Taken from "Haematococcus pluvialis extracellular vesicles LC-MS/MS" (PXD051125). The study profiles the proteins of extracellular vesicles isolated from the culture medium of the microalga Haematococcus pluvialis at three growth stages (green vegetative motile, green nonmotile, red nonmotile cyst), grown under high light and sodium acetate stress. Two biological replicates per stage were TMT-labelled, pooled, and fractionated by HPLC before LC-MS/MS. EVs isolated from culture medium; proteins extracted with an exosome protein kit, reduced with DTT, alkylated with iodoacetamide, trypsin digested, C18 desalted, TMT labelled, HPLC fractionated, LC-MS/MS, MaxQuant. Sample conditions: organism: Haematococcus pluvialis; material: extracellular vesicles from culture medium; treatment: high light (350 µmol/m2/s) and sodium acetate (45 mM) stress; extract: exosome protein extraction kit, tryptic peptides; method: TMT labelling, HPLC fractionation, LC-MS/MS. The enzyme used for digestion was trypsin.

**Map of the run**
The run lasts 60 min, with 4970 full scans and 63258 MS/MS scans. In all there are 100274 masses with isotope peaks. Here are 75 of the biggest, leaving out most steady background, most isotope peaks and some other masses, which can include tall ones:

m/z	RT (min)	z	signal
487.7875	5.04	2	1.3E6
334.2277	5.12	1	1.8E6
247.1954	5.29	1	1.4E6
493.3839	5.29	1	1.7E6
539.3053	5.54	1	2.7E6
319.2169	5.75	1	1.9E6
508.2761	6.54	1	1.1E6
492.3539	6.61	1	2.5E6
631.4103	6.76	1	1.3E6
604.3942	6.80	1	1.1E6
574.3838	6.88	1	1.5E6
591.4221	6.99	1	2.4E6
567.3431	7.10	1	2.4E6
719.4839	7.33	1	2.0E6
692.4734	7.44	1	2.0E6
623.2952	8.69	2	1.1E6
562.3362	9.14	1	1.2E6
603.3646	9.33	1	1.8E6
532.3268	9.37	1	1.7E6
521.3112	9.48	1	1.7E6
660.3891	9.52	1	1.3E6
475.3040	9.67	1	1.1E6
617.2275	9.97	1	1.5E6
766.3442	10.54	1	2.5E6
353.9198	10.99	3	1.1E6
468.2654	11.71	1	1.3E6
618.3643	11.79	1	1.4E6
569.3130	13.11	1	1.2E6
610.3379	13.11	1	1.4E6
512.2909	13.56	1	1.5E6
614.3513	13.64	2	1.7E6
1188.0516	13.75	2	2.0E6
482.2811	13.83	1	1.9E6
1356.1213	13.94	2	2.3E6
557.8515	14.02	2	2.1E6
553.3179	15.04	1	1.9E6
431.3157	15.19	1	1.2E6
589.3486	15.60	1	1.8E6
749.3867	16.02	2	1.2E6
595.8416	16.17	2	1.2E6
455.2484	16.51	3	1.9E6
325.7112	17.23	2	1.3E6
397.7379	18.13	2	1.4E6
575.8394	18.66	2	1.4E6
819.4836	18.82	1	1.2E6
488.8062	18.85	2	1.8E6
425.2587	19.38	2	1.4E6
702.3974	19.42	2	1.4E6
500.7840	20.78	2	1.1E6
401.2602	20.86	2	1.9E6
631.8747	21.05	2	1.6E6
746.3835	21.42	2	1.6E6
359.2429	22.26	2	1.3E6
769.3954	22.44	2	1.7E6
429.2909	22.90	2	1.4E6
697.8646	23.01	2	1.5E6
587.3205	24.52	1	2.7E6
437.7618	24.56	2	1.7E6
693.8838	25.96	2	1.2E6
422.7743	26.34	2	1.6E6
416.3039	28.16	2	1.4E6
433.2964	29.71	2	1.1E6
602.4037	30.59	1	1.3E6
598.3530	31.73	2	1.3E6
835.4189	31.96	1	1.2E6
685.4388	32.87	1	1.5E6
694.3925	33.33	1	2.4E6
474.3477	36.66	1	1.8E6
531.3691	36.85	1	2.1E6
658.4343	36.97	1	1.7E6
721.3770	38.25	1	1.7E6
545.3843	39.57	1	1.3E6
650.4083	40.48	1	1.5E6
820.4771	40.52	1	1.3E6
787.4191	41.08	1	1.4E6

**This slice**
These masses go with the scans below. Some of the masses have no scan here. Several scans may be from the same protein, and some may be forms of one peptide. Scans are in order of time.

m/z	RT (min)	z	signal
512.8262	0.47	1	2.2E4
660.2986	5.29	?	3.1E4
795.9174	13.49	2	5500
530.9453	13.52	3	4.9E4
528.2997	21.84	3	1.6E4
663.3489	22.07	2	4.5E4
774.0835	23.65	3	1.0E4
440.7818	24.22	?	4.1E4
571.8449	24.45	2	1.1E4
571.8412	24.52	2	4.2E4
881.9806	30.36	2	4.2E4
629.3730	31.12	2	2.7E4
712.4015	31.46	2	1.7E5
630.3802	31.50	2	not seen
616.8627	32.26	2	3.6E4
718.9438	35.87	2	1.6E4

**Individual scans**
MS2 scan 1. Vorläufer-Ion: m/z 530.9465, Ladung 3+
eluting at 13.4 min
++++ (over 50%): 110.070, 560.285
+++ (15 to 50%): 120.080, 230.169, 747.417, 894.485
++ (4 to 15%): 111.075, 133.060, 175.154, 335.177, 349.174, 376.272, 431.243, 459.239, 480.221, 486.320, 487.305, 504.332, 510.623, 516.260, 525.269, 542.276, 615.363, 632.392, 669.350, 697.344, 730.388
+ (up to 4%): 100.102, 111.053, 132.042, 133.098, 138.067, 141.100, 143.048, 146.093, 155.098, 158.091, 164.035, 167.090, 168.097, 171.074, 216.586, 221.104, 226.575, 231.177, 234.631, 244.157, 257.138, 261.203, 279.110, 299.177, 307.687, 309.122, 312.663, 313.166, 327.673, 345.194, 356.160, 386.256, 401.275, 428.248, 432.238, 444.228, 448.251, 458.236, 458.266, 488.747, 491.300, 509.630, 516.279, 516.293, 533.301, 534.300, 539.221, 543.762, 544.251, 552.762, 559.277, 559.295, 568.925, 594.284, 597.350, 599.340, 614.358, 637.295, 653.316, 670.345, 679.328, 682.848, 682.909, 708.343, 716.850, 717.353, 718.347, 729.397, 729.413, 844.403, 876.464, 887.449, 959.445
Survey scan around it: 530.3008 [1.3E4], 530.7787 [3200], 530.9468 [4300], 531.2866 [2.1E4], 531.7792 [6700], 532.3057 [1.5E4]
Ions assigned: [(376.272, "y1 +K(+229.16)"), (504.332, "y2 +Q"), (632.392, "y3 +Q"), (747.417, "y4 +D"), (894.485, "y5 +F"), (516.279, "y6²⁺ +H"), (345.194, "b1 +(+229.16)-D"), (459.239, "b2 +N"), (560.285, "b3 +T"), (697.344, "b4 +H"), (349.174, "b4²⁺"), (844.403, "b5 +F"), (959.445, "b6 +D"), (480.221, "b6²⁺"), (544.251, "b7²⁺ +Q"), (486.320, "y2-H2O"), (487.305, "y2-NH3"), (244.157, "y2-NH3²⁺"), (615.363, "y3-NH3"), (729.413, "y4-H2O"), (730.388, "y4-NH3"), (876.464, "y5-H2O"), (542.276, "b3-H2O"), (679.328, "b4-H2O"), (431.243, "a2"), (669.350, "a4"), (525.269, "parent-NH3³⁺"), (110.070, "imm H"), (120.080, "imm F"), (230.169, "tag ion"), (111.075, "imm H 13C")]
Candidates:
1. (+229.16)-DNTHFDQQK(+229.16) | high

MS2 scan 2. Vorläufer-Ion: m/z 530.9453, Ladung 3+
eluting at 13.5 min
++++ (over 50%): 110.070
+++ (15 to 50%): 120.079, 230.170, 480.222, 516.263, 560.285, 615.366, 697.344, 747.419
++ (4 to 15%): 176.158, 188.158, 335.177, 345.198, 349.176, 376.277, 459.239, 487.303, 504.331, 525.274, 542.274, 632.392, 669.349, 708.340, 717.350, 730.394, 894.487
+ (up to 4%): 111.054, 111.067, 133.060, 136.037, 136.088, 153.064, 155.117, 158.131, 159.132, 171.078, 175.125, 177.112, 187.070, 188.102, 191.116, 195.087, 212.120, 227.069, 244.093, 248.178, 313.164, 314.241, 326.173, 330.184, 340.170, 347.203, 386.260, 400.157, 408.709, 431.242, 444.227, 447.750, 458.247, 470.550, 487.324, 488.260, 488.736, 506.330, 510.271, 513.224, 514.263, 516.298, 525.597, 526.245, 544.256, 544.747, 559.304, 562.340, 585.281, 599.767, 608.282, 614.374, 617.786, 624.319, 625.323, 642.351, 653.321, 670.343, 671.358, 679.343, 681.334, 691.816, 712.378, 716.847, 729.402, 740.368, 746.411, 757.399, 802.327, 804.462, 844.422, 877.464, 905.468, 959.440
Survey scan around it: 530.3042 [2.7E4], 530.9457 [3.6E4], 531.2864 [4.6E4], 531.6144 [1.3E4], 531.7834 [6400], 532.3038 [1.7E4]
The same precursor as scan 1 and at about the same time. The peaks in common include that scan's b6, b6²⁺, b7²⁺, y1, y2, y3, y4 and y5.
Ions assigned: [(376.277, "y1 +K(+229.16)"), (504.331, "y2 +Q"), (632.392, "y3 +Q"), (747.419, "y4 +D"), (894.487, "y5 +F"), (447.750, "y5²⁺"), (345.198, "b1 +(+229.16)-D"), (459.239, "b2 +N"), (560.285, "b3 +T"), (697.344, "b4 +H"), (349.176, "b4²⁺"), (844.422, "b5 +F"), (959.440, "b6 +D"), (480.222, "b6²⁺"), (544.256, "b7²⁺ +Q"), (608.282, "b8²⁺ +Q"), (487.303, "y2-NH3"), (615.366, "y3-NH3"), (729.402, "y4-H2O"), (730.394, "y4-NH3"), (877.464, "y5-NH3"), (542.274, "b3-H2O"), (679.343, "b4-H2O"), (340.170, "b4-H2O²⁺"), (599.767, "b8-NH3²⁺"), (431.242, "a2"), (669.349, "a4"), (525.274, "parent-NH3³⁺"), (244.093, "int DQ"), (110.070, "imm H"), (120.079, "imm F"), (230.170, "tag ion")]
Candidates:
1. (+229.16)-DNTHFDQQK(+229.16) | high

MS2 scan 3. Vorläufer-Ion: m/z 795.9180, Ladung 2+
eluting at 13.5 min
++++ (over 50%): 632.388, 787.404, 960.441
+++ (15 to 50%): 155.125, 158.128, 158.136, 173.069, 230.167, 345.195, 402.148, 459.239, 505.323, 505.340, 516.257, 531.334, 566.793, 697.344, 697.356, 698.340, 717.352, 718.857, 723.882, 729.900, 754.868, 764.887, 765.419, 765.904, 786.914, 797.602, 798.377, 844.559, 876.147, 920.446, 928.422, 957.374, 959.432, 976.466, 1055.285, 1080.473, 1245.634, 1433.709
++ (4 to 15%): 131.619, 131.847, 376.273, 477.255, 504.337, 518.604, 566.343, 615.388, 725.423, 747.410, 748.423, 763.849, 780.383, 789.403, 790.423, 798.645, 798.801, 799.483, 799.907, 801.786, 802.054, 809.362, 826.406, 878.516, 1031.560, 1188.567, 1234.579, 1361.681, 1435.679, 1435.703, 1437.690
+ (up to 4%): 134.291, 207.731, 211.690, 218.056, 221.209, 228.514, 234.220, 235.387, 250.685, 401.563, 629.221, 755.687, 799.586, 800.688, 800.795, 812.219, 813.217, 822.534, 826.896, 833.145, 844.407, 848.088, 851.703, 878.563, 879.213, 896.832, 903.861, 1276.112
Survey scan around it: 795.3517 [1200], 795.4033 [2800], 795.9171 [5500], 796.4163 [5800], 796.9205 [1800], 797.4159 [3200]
Same neutral mass as scan 1, at another charge and at about the same time. The peaks in common include scan 1's b2, b4, b5, b6, y1, y2, y3 and y4.
Ions assigned: [(376.273, "y1 +K(+229.16)"), (504.337, "y2 +Q"), (632.388, "y3 +Q"), (747.410, "y4 +D"), (1031.560, "y6 +HF"), (566.793, "y7²⁺ +T"), (345.195, "b1 +(+229.16)-D"), (459.239, "b2 +N"), (697.344, "b4 +TH"), (844.407, "b5 +F"), (959.432, "b6 +D"), (826.406, "b5-H2O"), (786.914, "parent-H2O²⁺"), (787.404, "parent-NH3²⁺"), (230.167, "tag ion")]
Candidates:
1. (+229.16)-DNTHFDQQK(+229.16) | high

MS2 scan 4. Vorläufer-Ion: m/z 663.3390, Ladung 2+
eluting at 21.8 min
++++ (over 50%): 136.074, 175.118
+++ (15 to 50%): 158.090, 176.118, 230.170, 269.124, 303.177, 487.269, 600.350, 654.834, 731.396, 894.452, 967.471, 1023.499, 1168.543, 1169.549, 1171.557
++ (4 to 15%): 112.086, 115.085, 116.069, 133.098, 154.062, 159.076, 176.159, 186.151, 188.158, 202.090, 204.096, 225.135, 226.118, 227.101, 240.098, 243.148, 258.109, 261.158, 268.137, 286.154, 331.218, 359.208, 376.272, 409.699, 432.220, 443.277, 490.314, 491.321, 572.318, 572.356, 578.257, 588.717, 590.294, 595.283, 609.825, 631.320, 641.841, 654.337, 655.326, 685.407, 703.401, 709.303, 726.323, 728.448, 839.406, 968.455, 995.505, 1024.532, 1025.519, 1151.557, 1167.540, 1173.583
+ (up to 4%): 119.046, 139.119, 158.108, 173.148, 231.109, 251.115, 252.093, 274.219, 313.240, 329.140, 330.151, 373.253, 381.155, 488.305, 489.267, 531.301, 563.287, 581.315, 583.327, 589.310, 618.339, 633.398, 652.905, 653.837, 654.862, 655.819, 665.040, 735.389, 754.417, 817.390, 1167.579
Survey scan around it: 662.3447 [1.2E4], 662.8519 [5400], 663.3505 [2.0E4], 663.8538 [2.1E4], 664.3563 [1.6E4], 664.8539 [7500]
Ions assigned: [(175.118, "y1 +R"), (303.177, "y2 +Q"), (432.220, "y3 +E"), (595.283, "y4 +Y"), (726.323, "y5 +M"), (839.406, "y6 +L"), (967.471, "y7 +Q"), (359.208, "b1 +(+229.16)-E"), (487.269, "b2 +Q"), (600.350, "b3 +L"), (731.396, "b4 +M"), (894.452, "b5 +Y"), (1023.499, "b6 +E"), (1151.557, "b7 +Q"), (158.090, "y1-NH3"), (286.154, "y2-NH3"), (578.257, "y4-NH3"), (709.303, "y5-NH3"), (583.327, "b3-NH3"), (331.218, "a1"), (572.356, "a3"), (703.401, "a4"), (995.505, "a6"), (654.337, "parent-H2O²⁺"), (654.834, "parent-NH3²⁺"), (240.098, "int EQ-H2O"), (258.109, "int EQ"), (112.086, "imm R-NH3"), (136.074, "imm Y"), (230.170, "tag ion")]
Candidates:
1. (+229.16)-EQLMYEQR | high

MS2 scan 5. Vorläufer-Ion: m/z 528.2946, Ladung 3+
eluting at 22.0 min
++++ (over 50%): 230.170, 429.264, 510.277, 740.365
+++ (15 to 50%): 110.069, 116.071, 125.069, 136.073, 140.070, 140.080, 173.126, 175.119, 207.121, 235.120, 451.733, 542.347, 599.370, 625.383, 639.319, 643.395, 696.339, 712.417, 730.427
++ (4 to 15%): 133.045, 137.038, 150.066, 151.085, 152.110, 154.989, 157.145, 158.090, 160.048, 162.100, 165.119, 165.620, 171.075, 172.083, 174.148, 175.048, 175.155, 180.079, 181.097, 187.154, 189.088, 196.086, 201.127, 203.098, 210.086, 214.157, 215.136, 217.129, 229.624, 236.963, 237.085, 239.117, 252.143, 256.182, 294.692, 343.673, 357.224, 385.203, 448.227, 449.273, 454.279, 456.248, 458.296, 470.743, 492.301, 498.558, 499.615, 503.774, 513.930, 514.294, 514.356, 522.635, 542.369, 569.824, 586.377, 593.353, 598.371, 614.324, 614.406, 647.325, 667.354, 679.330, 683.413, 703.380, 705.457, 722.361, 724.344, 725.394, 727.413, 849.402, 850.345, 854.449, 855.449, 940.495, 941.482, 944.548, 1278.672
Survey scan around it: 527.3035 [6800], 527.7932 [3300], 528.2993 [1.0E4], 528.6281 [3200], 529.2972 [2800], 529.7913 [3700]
Ions assigned: [(175.119, "y1 +R"), (510.277, "y4 +PHT"), (639.319, "y5 +E"), (740.365, "y6 +T"), (470.743, "y8²⁺ +SI"), (429.264, "b2 +(+229.16)-QA"), (542.347, "b3 +L"), (643.395, "b4 +T"), (730.427, "b5 +S"), (944.548, "b7 +IT"), (158.090, "y1-NH3"), (722.361, "y6-H2O"), (625.383, "b4-H2O"), (712.417, "b5-H2O"), (514.356, "a3"), (110.069, "imm H"), (230.170, "tag ion")]
Candidates:
1. (+229.16)-QALTSITEPHTR | high

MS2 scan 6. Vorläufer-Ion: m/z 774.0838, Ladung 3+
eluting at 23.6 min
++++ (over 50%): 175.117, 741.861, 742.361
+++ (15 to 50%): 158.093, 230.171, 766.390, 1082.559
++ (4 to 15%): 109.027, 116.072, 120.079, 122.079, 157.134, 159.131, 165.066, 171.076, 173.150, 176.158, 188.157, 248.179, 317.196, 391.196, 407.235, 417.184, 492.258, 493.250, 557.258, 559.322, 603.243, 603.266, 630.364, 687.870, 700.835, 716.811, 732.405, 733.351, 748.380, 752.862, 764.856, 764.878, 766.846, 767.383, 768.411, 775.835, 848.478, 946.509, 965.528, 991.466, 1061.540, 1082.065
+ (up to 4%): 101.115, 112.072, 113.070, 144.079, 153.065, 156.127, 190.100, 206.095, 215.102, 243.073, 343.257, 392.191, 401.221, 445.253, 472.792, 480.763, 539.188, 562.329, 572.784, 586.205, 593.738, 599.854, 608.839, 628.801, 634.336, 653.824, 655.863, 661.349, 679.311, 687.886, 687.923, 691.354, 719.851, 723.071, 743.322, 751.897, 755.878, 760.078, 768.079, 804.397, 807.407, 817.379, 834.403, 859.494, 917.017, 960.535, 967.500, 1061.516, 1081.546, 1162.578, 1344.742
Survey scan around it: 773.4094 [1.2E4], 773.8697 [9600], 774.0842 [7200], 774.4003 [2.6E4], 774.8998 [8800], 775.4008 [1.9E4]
Ions assigned: [(175.117, "y1 +R"), (391.196, "y3 +SE"), (603.266, "y5 +PD"), (960.535, "y6 +K(+229.16)"), (480.763, "y6²⁺"), (630.364, "y9²⁺ +TVV"), (687.870, "y10²⁺ +D"), (732.405, "b6"), (946.509, "b8 +VD"), (1061.540, "b9 +D"), (1162.578, "b10 +T"), (859.494, "b13²⁺ +VVK(+229.16)"), (965.528, "b15²⁺ +PD"), (158.093, "y1-NH3"), (768.079, "parent-H2O³⁺"), (768.411, "parent-NH3³⁺"), (230.171, "tag ion")]
Candidates:
1. (+229.16)-ASTAATVDDTVVK(+229.16)PDSER | low

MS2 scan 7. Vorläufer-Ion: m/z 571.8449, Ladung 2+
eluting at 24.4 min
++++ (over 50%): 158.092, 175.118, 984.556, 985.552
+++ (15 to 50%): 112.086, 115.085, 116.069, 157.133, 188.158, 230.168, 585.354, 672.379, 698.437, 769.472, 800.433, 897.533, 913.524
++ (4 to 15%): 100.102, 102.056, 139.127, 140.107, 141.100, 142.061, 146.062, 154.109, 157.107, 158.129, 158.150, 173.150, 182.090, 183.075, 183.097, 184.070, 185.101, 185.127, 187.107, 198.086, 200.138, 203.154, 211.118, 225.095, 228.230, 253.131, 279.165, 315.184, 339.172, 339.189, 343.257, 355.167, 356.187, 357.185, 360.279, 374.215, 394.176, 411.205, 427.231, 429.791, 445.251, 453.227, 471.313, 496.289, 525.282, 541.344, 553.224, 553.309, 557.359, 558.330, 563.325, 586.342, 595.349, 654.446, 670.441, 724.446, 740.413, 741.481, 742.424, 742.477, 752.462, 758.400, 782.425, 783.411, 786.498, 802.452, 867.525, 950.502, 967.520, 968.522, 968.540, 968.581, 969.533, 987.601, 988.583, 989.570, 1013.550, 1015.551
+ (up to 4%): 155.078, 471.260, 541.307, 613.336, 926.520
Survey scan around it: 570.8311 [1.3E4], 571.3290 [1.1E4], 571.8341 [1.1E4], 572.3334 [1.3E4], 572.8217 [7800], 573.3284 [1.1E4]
Ions assigned: [(175.118, "y1 +R"), (374.215, "y3 +QA"), (445.251, "y4 +A"), (558.330, "y5 +L"), (672.379, "y6 +N"), (800.433, "y7 +Q"), (343.257, "b1 +(+229.16)-L"), (471.313, "b2 +Q"), (585.354, "b3 +N"), (698.437, "b4 +L"), (769.472, "b5 +A"), (897.533, "b6 +Q"), (968.581, "b7 +A"), (157.107, "y1-H2O"), (158.092, "y1-NH3"), (357.185, "y3-NH3"), (541.307, "y5-NH3"), (783.411, "y7-NH3"), (752.462, "b5-NH3"), (557.359, "a3"), (670.441, "a4"), (741.481, "a5"), (563.325, "parent-NH3²⁺"), (427.231, "int QNLA"), (112.086, "imm R-NH3"), (230.168, "tag ion")]
Candidates:
1. (+229.16)-LQNLAQAR | high

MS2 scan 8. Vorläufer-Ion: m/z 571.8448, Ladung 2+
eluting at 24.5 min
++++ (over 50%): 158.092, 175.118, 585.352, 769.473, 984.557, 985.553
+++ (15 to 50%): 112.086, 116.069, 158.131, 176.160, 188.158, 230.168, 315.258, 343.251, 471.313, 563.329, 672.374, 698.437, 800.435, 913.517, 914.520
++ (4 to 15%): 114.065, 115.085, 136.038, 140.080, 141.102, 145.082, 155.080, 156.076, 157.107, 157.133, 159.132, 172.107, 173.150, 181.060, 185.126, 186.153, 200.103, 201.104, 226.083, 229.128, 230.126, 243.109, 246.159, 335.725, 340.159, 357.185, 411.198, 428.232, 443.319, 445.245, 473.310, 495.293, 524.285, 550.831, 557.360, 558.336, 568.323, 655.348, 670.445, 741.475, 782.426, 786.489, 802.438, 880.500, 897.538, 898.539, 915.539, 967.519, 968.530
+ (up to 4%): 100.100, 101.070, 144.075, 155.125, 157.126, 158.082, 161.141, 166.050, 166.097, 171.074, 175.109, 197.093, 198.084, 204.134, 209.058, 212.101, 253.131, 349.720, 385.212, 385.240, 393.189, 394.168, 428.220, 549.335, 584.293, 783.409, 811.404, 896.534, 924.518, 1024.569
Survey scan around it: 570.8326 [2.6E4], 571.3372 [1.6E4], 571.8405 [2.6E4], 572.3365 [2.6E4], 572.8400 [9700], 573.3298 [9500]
The same precursor as scan 7 and at about the same time. Recurring here: scan 7's b4, b5, b6, y1, y4, y5, y6 and y7.
Ions assigned: [(175.118, "y1 +R"), (246.159, "y2 +A"), (445.245, "y4 +AQ"), (558.336, "y5 +L"), (672.374, "y6 +N"), (800.435, "y7 +Q"), (343.251, "b1 +(+229.16)-L"), (471.313, "b2 +Q"), (585.352, "b3 +N"), (698.437, "b4 +L"), (769.473, "b5 +A"), (897.538, "b6 +Q"), (157.107, "y1-H2O"), (158.092, "y1-NH3"), (229.128, "y2-NH3"), (357.185, "y3-NH3"), (428.220, "y4-NH3"), (655.348, "y6-NH3"), (783.409, "y7-NH3"), (568.323, "b3-NH3"), (880.500, "b6-NH3"), (315.258, "a1"), (443.319, "a2"), (557.360, "a3"), (670.445, "a4"), (741.475, "a5"), (563.329, "parent-NH3²⁺"), (157.133, "int LA-CO"), (172.107, "int AQ-CO"), (185.126, "int LA"), (200.103, "int AQ"), (243.109, "int QN"), (101.070, "imm Q"), (112.086, "imm R-NH3"), (230.168, "tag ion"), (898.539, "b6 13C")]
Candidates:
1. (+229.16)-LQNLAQAR | high

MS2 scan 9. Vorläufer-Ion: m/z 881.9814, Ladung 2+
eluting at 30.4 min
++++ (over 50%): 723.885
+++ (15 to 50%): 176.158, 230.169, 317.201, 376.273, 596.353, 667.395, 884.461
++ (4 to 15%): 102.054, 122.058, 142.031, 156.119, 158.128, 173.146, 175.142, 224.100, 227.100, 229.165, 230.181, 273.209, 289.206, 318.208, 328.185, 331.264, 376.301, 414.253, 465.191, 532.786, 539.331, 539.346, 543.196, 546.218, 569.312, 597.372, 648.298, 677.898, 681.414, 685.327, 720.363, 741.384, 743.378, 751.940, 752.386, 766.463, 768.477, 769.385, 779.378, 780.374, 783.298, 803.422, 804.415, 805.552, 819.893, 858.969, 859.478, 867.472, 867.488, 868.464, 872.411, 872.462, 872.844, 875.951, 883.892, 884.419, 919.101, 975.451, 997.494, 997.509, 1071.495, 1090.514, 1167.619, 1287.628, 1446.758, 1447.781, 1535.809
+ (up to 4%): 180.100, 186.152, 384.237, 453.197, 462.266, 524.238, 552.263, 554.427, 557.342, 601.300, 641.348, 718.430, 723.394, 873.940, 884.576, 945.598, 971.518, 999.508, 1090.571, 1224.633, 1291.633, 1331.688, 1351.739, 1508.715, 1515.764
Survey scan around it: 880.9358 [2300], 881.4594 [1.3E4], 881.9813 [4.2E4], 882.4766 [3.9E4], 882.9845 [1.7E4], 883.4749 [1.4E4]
Ions assigned: [(376.273, "y1 +K(+229.16)"), (539.346, "y2 +Y"), (596.353, "y3 +G"), (667.395, "y4 +A"), (766.463, "y5 +V"), (1446.758, "y11"), (723.885, "y11²⁺"), (317.201, "b1 +(+229.16)-S"), (414.253, "b2 +P"), (769.385, "b5 +PEE"), (868.464, "b6 +V"), (997.509, "b7 +E"), (1167.619, "b9 +VA"), (1224.633, "b10 +G"), (1331.688, "y10-H2O"), (289.206, "a1"), (328.185, "int VEV"), (453.197, "int PPEE"), (552.263, "int PPEEV"), (102.054, "imm E"), (230.169, "tag ion")]
Candidates:
1. (+229.16)-SPPEEVEVAGYK(+229.16) | high

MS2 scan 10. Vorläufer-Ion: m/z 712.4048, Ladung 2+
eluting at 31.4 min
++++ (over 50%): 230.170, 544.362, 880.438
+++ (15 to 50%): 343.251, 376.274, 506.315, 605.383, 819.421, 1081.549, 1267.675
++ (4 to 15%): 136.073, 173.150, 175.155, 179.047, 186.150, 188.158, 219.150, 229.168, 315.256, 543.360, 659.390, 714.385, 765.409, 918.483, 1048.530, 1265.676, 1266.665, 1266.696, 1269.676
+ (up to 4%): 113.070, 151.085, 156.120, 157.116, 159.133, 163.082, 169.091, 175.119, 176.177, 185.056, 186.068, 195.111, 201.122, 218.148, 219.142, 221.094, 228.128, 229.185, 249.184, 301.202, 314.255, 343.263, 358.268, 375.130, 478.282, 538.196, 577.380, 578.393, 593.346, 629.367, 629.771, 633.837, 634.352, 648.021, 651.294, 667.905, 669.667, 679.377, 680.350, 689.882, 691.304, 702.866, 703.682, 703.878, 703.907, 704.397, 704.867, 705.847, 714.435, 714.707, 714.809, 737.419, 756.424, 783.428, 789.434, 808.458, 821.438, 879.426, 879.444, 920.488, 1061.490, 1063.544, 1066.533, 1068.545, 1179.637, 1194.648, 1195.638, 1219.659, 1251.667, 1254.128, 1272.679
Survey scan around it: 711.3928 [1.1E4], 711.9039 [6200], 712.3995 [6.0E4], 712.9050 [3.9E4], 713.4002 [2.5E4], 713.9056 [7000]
Ions assigned: [(376.274, "y1 +K(+229.16)"), (544.362, "y3 +PA"), (659.390, "y4 +D"), (819.421, "y5 +C(+57.02)"), (918.483, "y6 +V"), (1081.549, "y7 +Y"), (343.251, "b1 +(+229.16)-I"), (506.315, "b2 +Y"), (605.383, "b3 +V"), (765.409, "b4 +C(+57.02)"), (880.438, "b5 +D"), (1048.530, "b7 +PA"), (1063.544, "y7-H2O"), (315.256, "a1"), (737.419, "a4"), (375.130, "int VC(+57.02)D"), (538.196, "int YVC(+57.02)D"), (136.073, "imm Y"), (230.170, "tag ion")]
Candidates:
1. (+229.16)-IYVC(+57.02)DPAK(+229.16) | high

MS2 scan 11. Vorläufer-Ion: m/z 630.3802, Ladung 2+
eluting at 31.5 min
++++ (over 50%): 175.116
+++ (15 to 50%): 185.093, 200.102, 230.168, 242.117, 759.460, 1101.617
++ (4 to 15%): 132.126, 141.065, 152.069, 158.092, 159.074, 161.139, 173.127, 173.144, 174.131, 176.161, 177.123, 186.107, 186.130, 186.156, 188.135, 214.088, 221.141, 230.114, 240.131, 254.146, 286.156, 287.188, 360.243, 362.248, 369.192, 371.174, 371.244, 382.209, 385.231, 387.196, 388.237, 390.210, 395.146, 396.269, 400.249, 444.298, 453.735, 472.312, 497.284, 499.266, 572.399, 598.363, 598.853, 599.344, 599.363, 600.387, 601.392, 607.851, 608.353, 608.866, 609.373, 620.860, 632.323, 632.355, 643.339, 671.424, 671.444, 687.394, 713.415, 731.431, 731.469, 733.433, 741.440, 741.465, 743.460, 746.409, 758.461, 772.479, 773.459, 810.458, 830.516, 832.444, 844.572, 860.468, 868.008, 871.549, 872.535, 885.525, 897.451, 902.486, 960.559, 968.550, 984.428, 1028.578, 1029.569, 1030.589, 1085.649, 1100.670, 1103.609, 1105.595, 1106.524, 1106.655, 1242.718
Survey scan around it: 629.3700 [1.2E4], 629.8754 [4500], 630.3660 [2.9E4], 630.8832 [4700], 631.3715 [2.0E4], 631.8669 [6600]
Ions assigned: [(175.116, "y1 +R"), (387.196, "y3 +PD"), (287.188, "b1 +(+229.16)-G"), (388.237, "b2 +T"), (600.387, "b4 +VL"), (671.424, "b5 +A"), (758.461, "b6 +S"), (871.549, "b7 +L"), (158.092, "y1-NH3"), (369.192, "y3-H2O"), (360.243, "a2"), (620.860, "parent-NH3²⁺"), (230.168, "tag ion"), (601.392, "b4 13C"), (759.460, "b6 13C")]
Candidates:
1. (+229.16)-GTVLASLPDR at M+2 | fairly high

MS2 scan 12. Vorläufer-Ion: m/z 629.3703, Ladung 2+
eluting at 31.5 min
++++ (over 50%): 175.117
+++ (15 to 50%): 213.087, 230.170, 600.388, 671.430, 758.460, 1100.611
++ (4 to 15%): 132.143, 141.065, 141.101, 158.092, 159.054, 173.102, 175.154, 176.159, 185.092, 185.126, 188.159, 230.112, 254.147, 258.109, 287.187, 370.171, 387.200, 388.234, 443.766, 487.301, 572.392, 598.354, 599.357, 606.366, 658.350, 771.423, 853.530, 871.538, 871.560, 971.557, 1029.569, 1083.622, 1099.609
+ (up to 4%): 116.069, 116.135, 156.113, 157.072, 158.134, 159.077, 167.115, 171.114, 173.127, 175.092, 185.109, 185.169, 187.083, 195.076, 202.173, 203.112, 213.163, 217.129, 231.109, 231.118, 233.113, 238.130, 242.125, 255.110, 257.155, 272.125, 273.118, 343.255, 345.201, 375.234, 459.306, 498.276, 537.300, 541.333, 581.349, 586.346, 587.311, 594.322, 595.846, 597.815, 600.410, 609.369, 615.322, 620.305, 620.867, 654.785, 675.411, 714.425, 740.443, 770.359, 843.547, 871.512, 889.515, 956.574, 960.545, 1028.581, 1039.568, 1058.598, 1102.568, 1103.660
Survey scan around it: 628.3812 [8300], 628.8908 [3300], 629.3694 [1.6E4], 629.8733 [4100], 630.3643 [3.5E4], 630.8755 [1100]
Ions assigned: [(175.117, "y1 +R"), (387.200, "y3 +PD"), (587.311, "y5 +SL"), (658.350, "y6 +A"), (771.423, "y7 +L"), (971.557, "y9 +TV"), (287.187, "b1 +(+229.16)-G"), (388.234, "b2 +T"), (487.301, "b3 +V"), (600.388, "b4 +L"), (671.430, "b5 +A"), (758.460, "b6 +S"), (871.538, "b7 +L"), (1083.622, "b9 +PD"), (158.092, "y1-NH3"), (273.118, "y2-NH3"), (370.171, "y3-NH3"), (740.443, "b6-H2O"), (853.530, "b7-H2O"), (459.306, "a3"), (572.392, "a4"), (843.547, "a7"), (620.867, "parent-NH3²⁺"), (185.092, "int PD-CO"), (185.126, "int LA"), (213.087, "int PD"), (230.170, "tag ion")]
Candidates:
1. (+229.16)-GTVLASLPDR | high

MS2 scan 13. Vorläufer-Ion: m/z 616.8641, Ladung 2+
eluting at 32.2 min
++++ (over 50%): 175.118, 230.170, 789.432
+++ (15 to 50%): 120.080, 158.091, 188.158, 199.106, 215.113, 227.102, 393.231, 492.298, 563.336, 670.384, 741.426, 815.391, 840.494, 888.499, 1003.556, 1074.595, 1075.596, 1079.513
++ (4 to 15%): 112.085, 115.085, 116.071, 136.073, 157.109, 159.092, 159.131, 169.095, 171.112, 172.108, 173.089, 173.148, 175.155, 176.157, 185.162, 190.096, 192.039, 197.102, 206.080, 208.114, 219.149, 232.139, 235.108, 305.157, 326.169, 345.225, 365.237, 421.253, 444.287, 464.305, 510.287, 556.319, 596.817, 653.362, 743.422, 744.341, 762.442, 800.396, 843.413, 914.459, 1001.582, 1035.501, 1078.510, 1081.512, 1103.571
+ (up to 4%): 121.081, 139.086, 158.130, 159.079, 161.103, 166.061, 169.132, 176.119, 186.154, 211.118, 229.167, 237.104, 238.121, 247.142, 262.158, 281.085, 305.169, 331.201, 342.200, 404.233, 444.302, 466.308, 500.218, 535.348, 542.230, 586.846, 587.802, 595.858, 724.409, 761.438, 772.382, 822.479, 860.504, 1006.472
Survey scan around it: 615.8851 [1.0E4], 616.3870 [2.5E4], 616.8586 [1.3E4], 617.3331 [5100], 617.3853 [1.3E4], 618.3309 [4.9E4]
Ions assigned: [(175.118, "y1 +R"), (232.139, "y2 +G"), (345.225, "y3 +L"), (444.287, "y4 +V"), (670.384, "y6 +PE"), (741.426, "y7 +A"), (840.494, "y8 +V"), (393.231, "b1 +(+229.16)-Y"), (492.298, "b2 +V"), (563.336, "b3 +A"), (789.432, "b5 +PE"), (888.499, "b6 +V"), (1001.582, "b7 +L"), (157.109, "y1-H2O"), (158.091, "y1-NH3"), (215.113, "y2-NH3"), (653.362, "y6-NH3"), (822.479, "y8-H2O"), (365.237, "a1"), (464.305, "a2"), (761.438, "a5"), (860.504, "a6"), (169.095, "int AP"), (171.112, "int VA"), (199.106, "int PE-CO"), (227.102, "int PE"), (326.169, "int PEV"), (342.200, "int EVL"), (136.073, "imm Y"), (230.170, "tag ion"), (159.092, "y1-NH3 13C")]
Candidates:
1. (+229.16)-YVAPEVLGR | high

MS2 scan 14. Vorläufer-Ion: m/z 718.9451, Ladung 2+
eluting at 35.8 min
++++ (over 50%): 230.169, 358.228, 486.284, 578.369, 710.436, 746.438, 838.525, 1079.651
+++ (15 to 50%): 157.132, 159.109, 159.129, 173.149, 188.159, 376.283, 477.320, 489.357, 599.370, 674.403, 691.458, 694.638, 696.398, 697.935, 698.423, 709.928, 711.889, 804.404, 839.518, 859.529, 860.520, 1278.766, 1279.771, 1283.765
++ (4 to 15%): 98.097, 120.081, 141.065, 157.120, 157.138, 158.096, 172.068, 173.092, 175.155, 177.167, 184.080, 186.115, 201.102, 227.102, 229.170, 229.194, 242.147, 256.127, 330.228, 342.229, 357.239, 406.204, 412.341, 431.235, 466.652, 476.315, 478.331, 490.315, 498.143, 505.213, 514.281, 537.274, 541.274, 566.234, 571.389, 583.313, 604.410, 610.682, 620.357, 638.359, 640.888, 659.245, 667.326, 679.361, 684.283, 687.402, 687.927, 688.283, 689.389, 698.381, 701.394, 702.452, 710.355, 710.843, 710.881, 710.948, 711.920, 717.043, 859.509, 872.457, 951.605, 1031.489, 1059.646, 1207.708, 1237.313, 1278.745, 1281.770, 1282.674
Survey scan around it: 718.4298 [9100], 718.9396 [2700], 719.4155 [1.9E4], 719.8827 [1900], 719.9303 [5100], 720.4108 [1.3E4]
Ions assigned: [(376.283, "y1 +K(+229.16)"), (477.320, "y2 +T"), (578.369, "y3 +T"), (691.458, "y4 +I"), (838.525, "y5 +F"), (951.605, "y6 +L"), (476.315, "y6²⁺"), (1079.651, "y7 +Q"), (358.228, "b1 +(+229.16)-Q"), (486.284, "b2 +Q"), (599.370, "b3 +L"), (746.438, "b4 +F"), (859.529, "b5 +I"), (330.228, "a1"), (709.928, "parent-H2O²⁺"), (710.436, "parent-NH3²⁺"), (120.081, "imm F"), (230.169, "tag ion")]
Candidates:
1. (+229.16)-QQLFITTK(+229.16) | high

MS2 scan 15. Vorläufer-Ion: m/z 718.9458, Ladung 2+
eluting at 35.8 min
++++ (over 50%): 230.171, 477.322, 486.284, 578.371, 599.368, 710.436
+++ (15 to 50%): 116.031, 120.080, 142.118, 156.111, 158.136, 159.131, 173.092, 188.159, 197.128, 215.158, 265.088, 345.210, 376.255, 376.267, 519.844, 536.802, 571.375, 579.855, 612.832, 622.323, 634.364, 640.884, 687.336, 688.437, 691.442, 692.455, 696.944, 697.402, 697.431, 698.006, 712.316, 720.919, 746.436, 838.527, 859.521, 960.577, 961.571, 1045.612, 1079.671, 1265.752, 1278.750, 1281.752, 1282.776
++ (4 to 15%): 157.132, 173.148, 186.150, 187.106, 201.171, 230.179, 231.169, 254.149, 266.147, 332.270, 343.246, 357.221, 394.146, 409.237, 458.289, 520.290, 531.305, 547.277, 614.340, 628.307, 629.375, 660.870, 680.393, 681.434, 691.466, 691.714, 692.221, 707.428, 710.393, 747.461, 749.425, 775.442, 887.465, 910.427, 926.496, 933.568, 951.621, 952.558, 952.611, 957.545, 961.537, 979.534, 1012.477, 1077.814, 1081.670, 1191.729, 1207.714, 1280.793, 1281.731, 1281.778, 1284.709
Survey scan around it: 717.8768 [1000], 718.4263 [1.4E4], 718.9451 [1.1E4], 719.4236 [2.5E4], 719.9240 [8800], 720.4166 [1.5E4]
The same precursor as scan 14 and at about the same time. Recurring here: that scan's b4, b5, y2, y3, y4, y5, y6 and y7.
Ions assigned: [(477.322, "y2 +TK(+229.16)"), (578.371, "y3 +T"), (691.466, "y4 +I"), (838.527, "y5 +F"), (951.621, "y6 +L"), (1079.671, "y7 +Q"), (486.284, "b2 +(+229.16)-QQ"), (599.368, "b3 +L"), (746.436, "b4 +F"), (859.521, "b5 +I"), (960.577, "b6 +T"), (458.289, "a2"), (571.375, "a3"), (710.436, "parent-NH3²⁺"), (120.080, "imm F"), (230.171, "tag ion")]
Candidates:
1. (+229.16)-QQLFITTK(+229.16) | high

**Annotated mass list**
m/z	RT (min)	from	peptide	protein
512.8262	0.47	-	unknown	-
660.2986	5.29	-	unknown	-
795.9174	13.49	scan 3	(+229.16)-DNTHFDQQK(+229.16)	Protein kinase domain-containing protein (A0A699YV31)
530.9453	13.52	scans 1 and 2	(+229.16)-DNTHFDQQK(+229.16)	Protein kinase domain-containing protein (A0A699YV31)
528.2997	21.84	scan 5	(+229.16)-QALTSITEPHTR	MI domain-containing protein (A0A699YR51)
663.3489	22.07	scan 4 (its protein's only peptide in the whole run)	(+229.16)-EQLMYEQR	Uncharacterized protein (A0A699YYQ5) (rests on one peptide)
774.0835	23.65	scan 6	(+229.16)-ASTAATVDDTVVK(+229.16)PDSER (uncertain)	MI domain-containing protein (A0A699YR51), if the peptide is right
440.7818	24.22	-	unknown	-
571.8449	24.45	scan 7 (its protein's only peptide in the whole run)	(+229.16)-LQNLAQAR	PhoD-like phosphatase domain-containing protein (A0A699ZIX8) (rests on one peptide)
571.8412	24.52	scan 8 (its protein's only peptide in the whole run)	(+229.16)-LQNLAQAR	PhoD-like phosphatase domain-containing protein (A0A699ZIX8) (rests on one peptide)
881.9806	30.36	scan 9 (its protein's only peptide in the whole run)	(+229.16)-SPPEEVEVAGYK(+229.16)	Cytochrome P450 (A0A699YY36) (rests on one peptide)
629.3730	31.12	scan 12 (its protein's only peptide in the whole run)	(+229.16)-GTVLASLPDR	Poly(A) polymerase (A0A699ZH89) (rests on one peptide)
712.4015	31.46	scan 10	(+229.16)-IYVC(+57.02)DPAK(+229.16)	CBS domain-containing protein (A0A699YMF9)
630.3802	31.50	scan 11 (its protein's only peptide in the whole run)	(+229.16)-GTVLASLPDR at M+2	Poly(A) polymerase (A0A699ZH89) (rests on one peptide)
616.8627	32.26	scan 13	(+229.16)-YVAPEVLGR	Protein kinase domain-containing protein (A0A699YV31)
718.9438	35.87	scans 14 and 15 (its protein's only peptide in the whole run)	(+229.16)-QQLFITTK(+229.16)	Aldo_ket_red domain-containing protein (A0A699Z843) (rests on one peptide)

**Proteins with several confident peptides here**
- Scans 1, 2, 3 and 13: 2 peptides of Protein kinase domain-containing protein (HaLaN_09291, A0A699YV31, Haematococcus lacustris). These scans cover residues 58-66 and 208-216 of its 255 residues.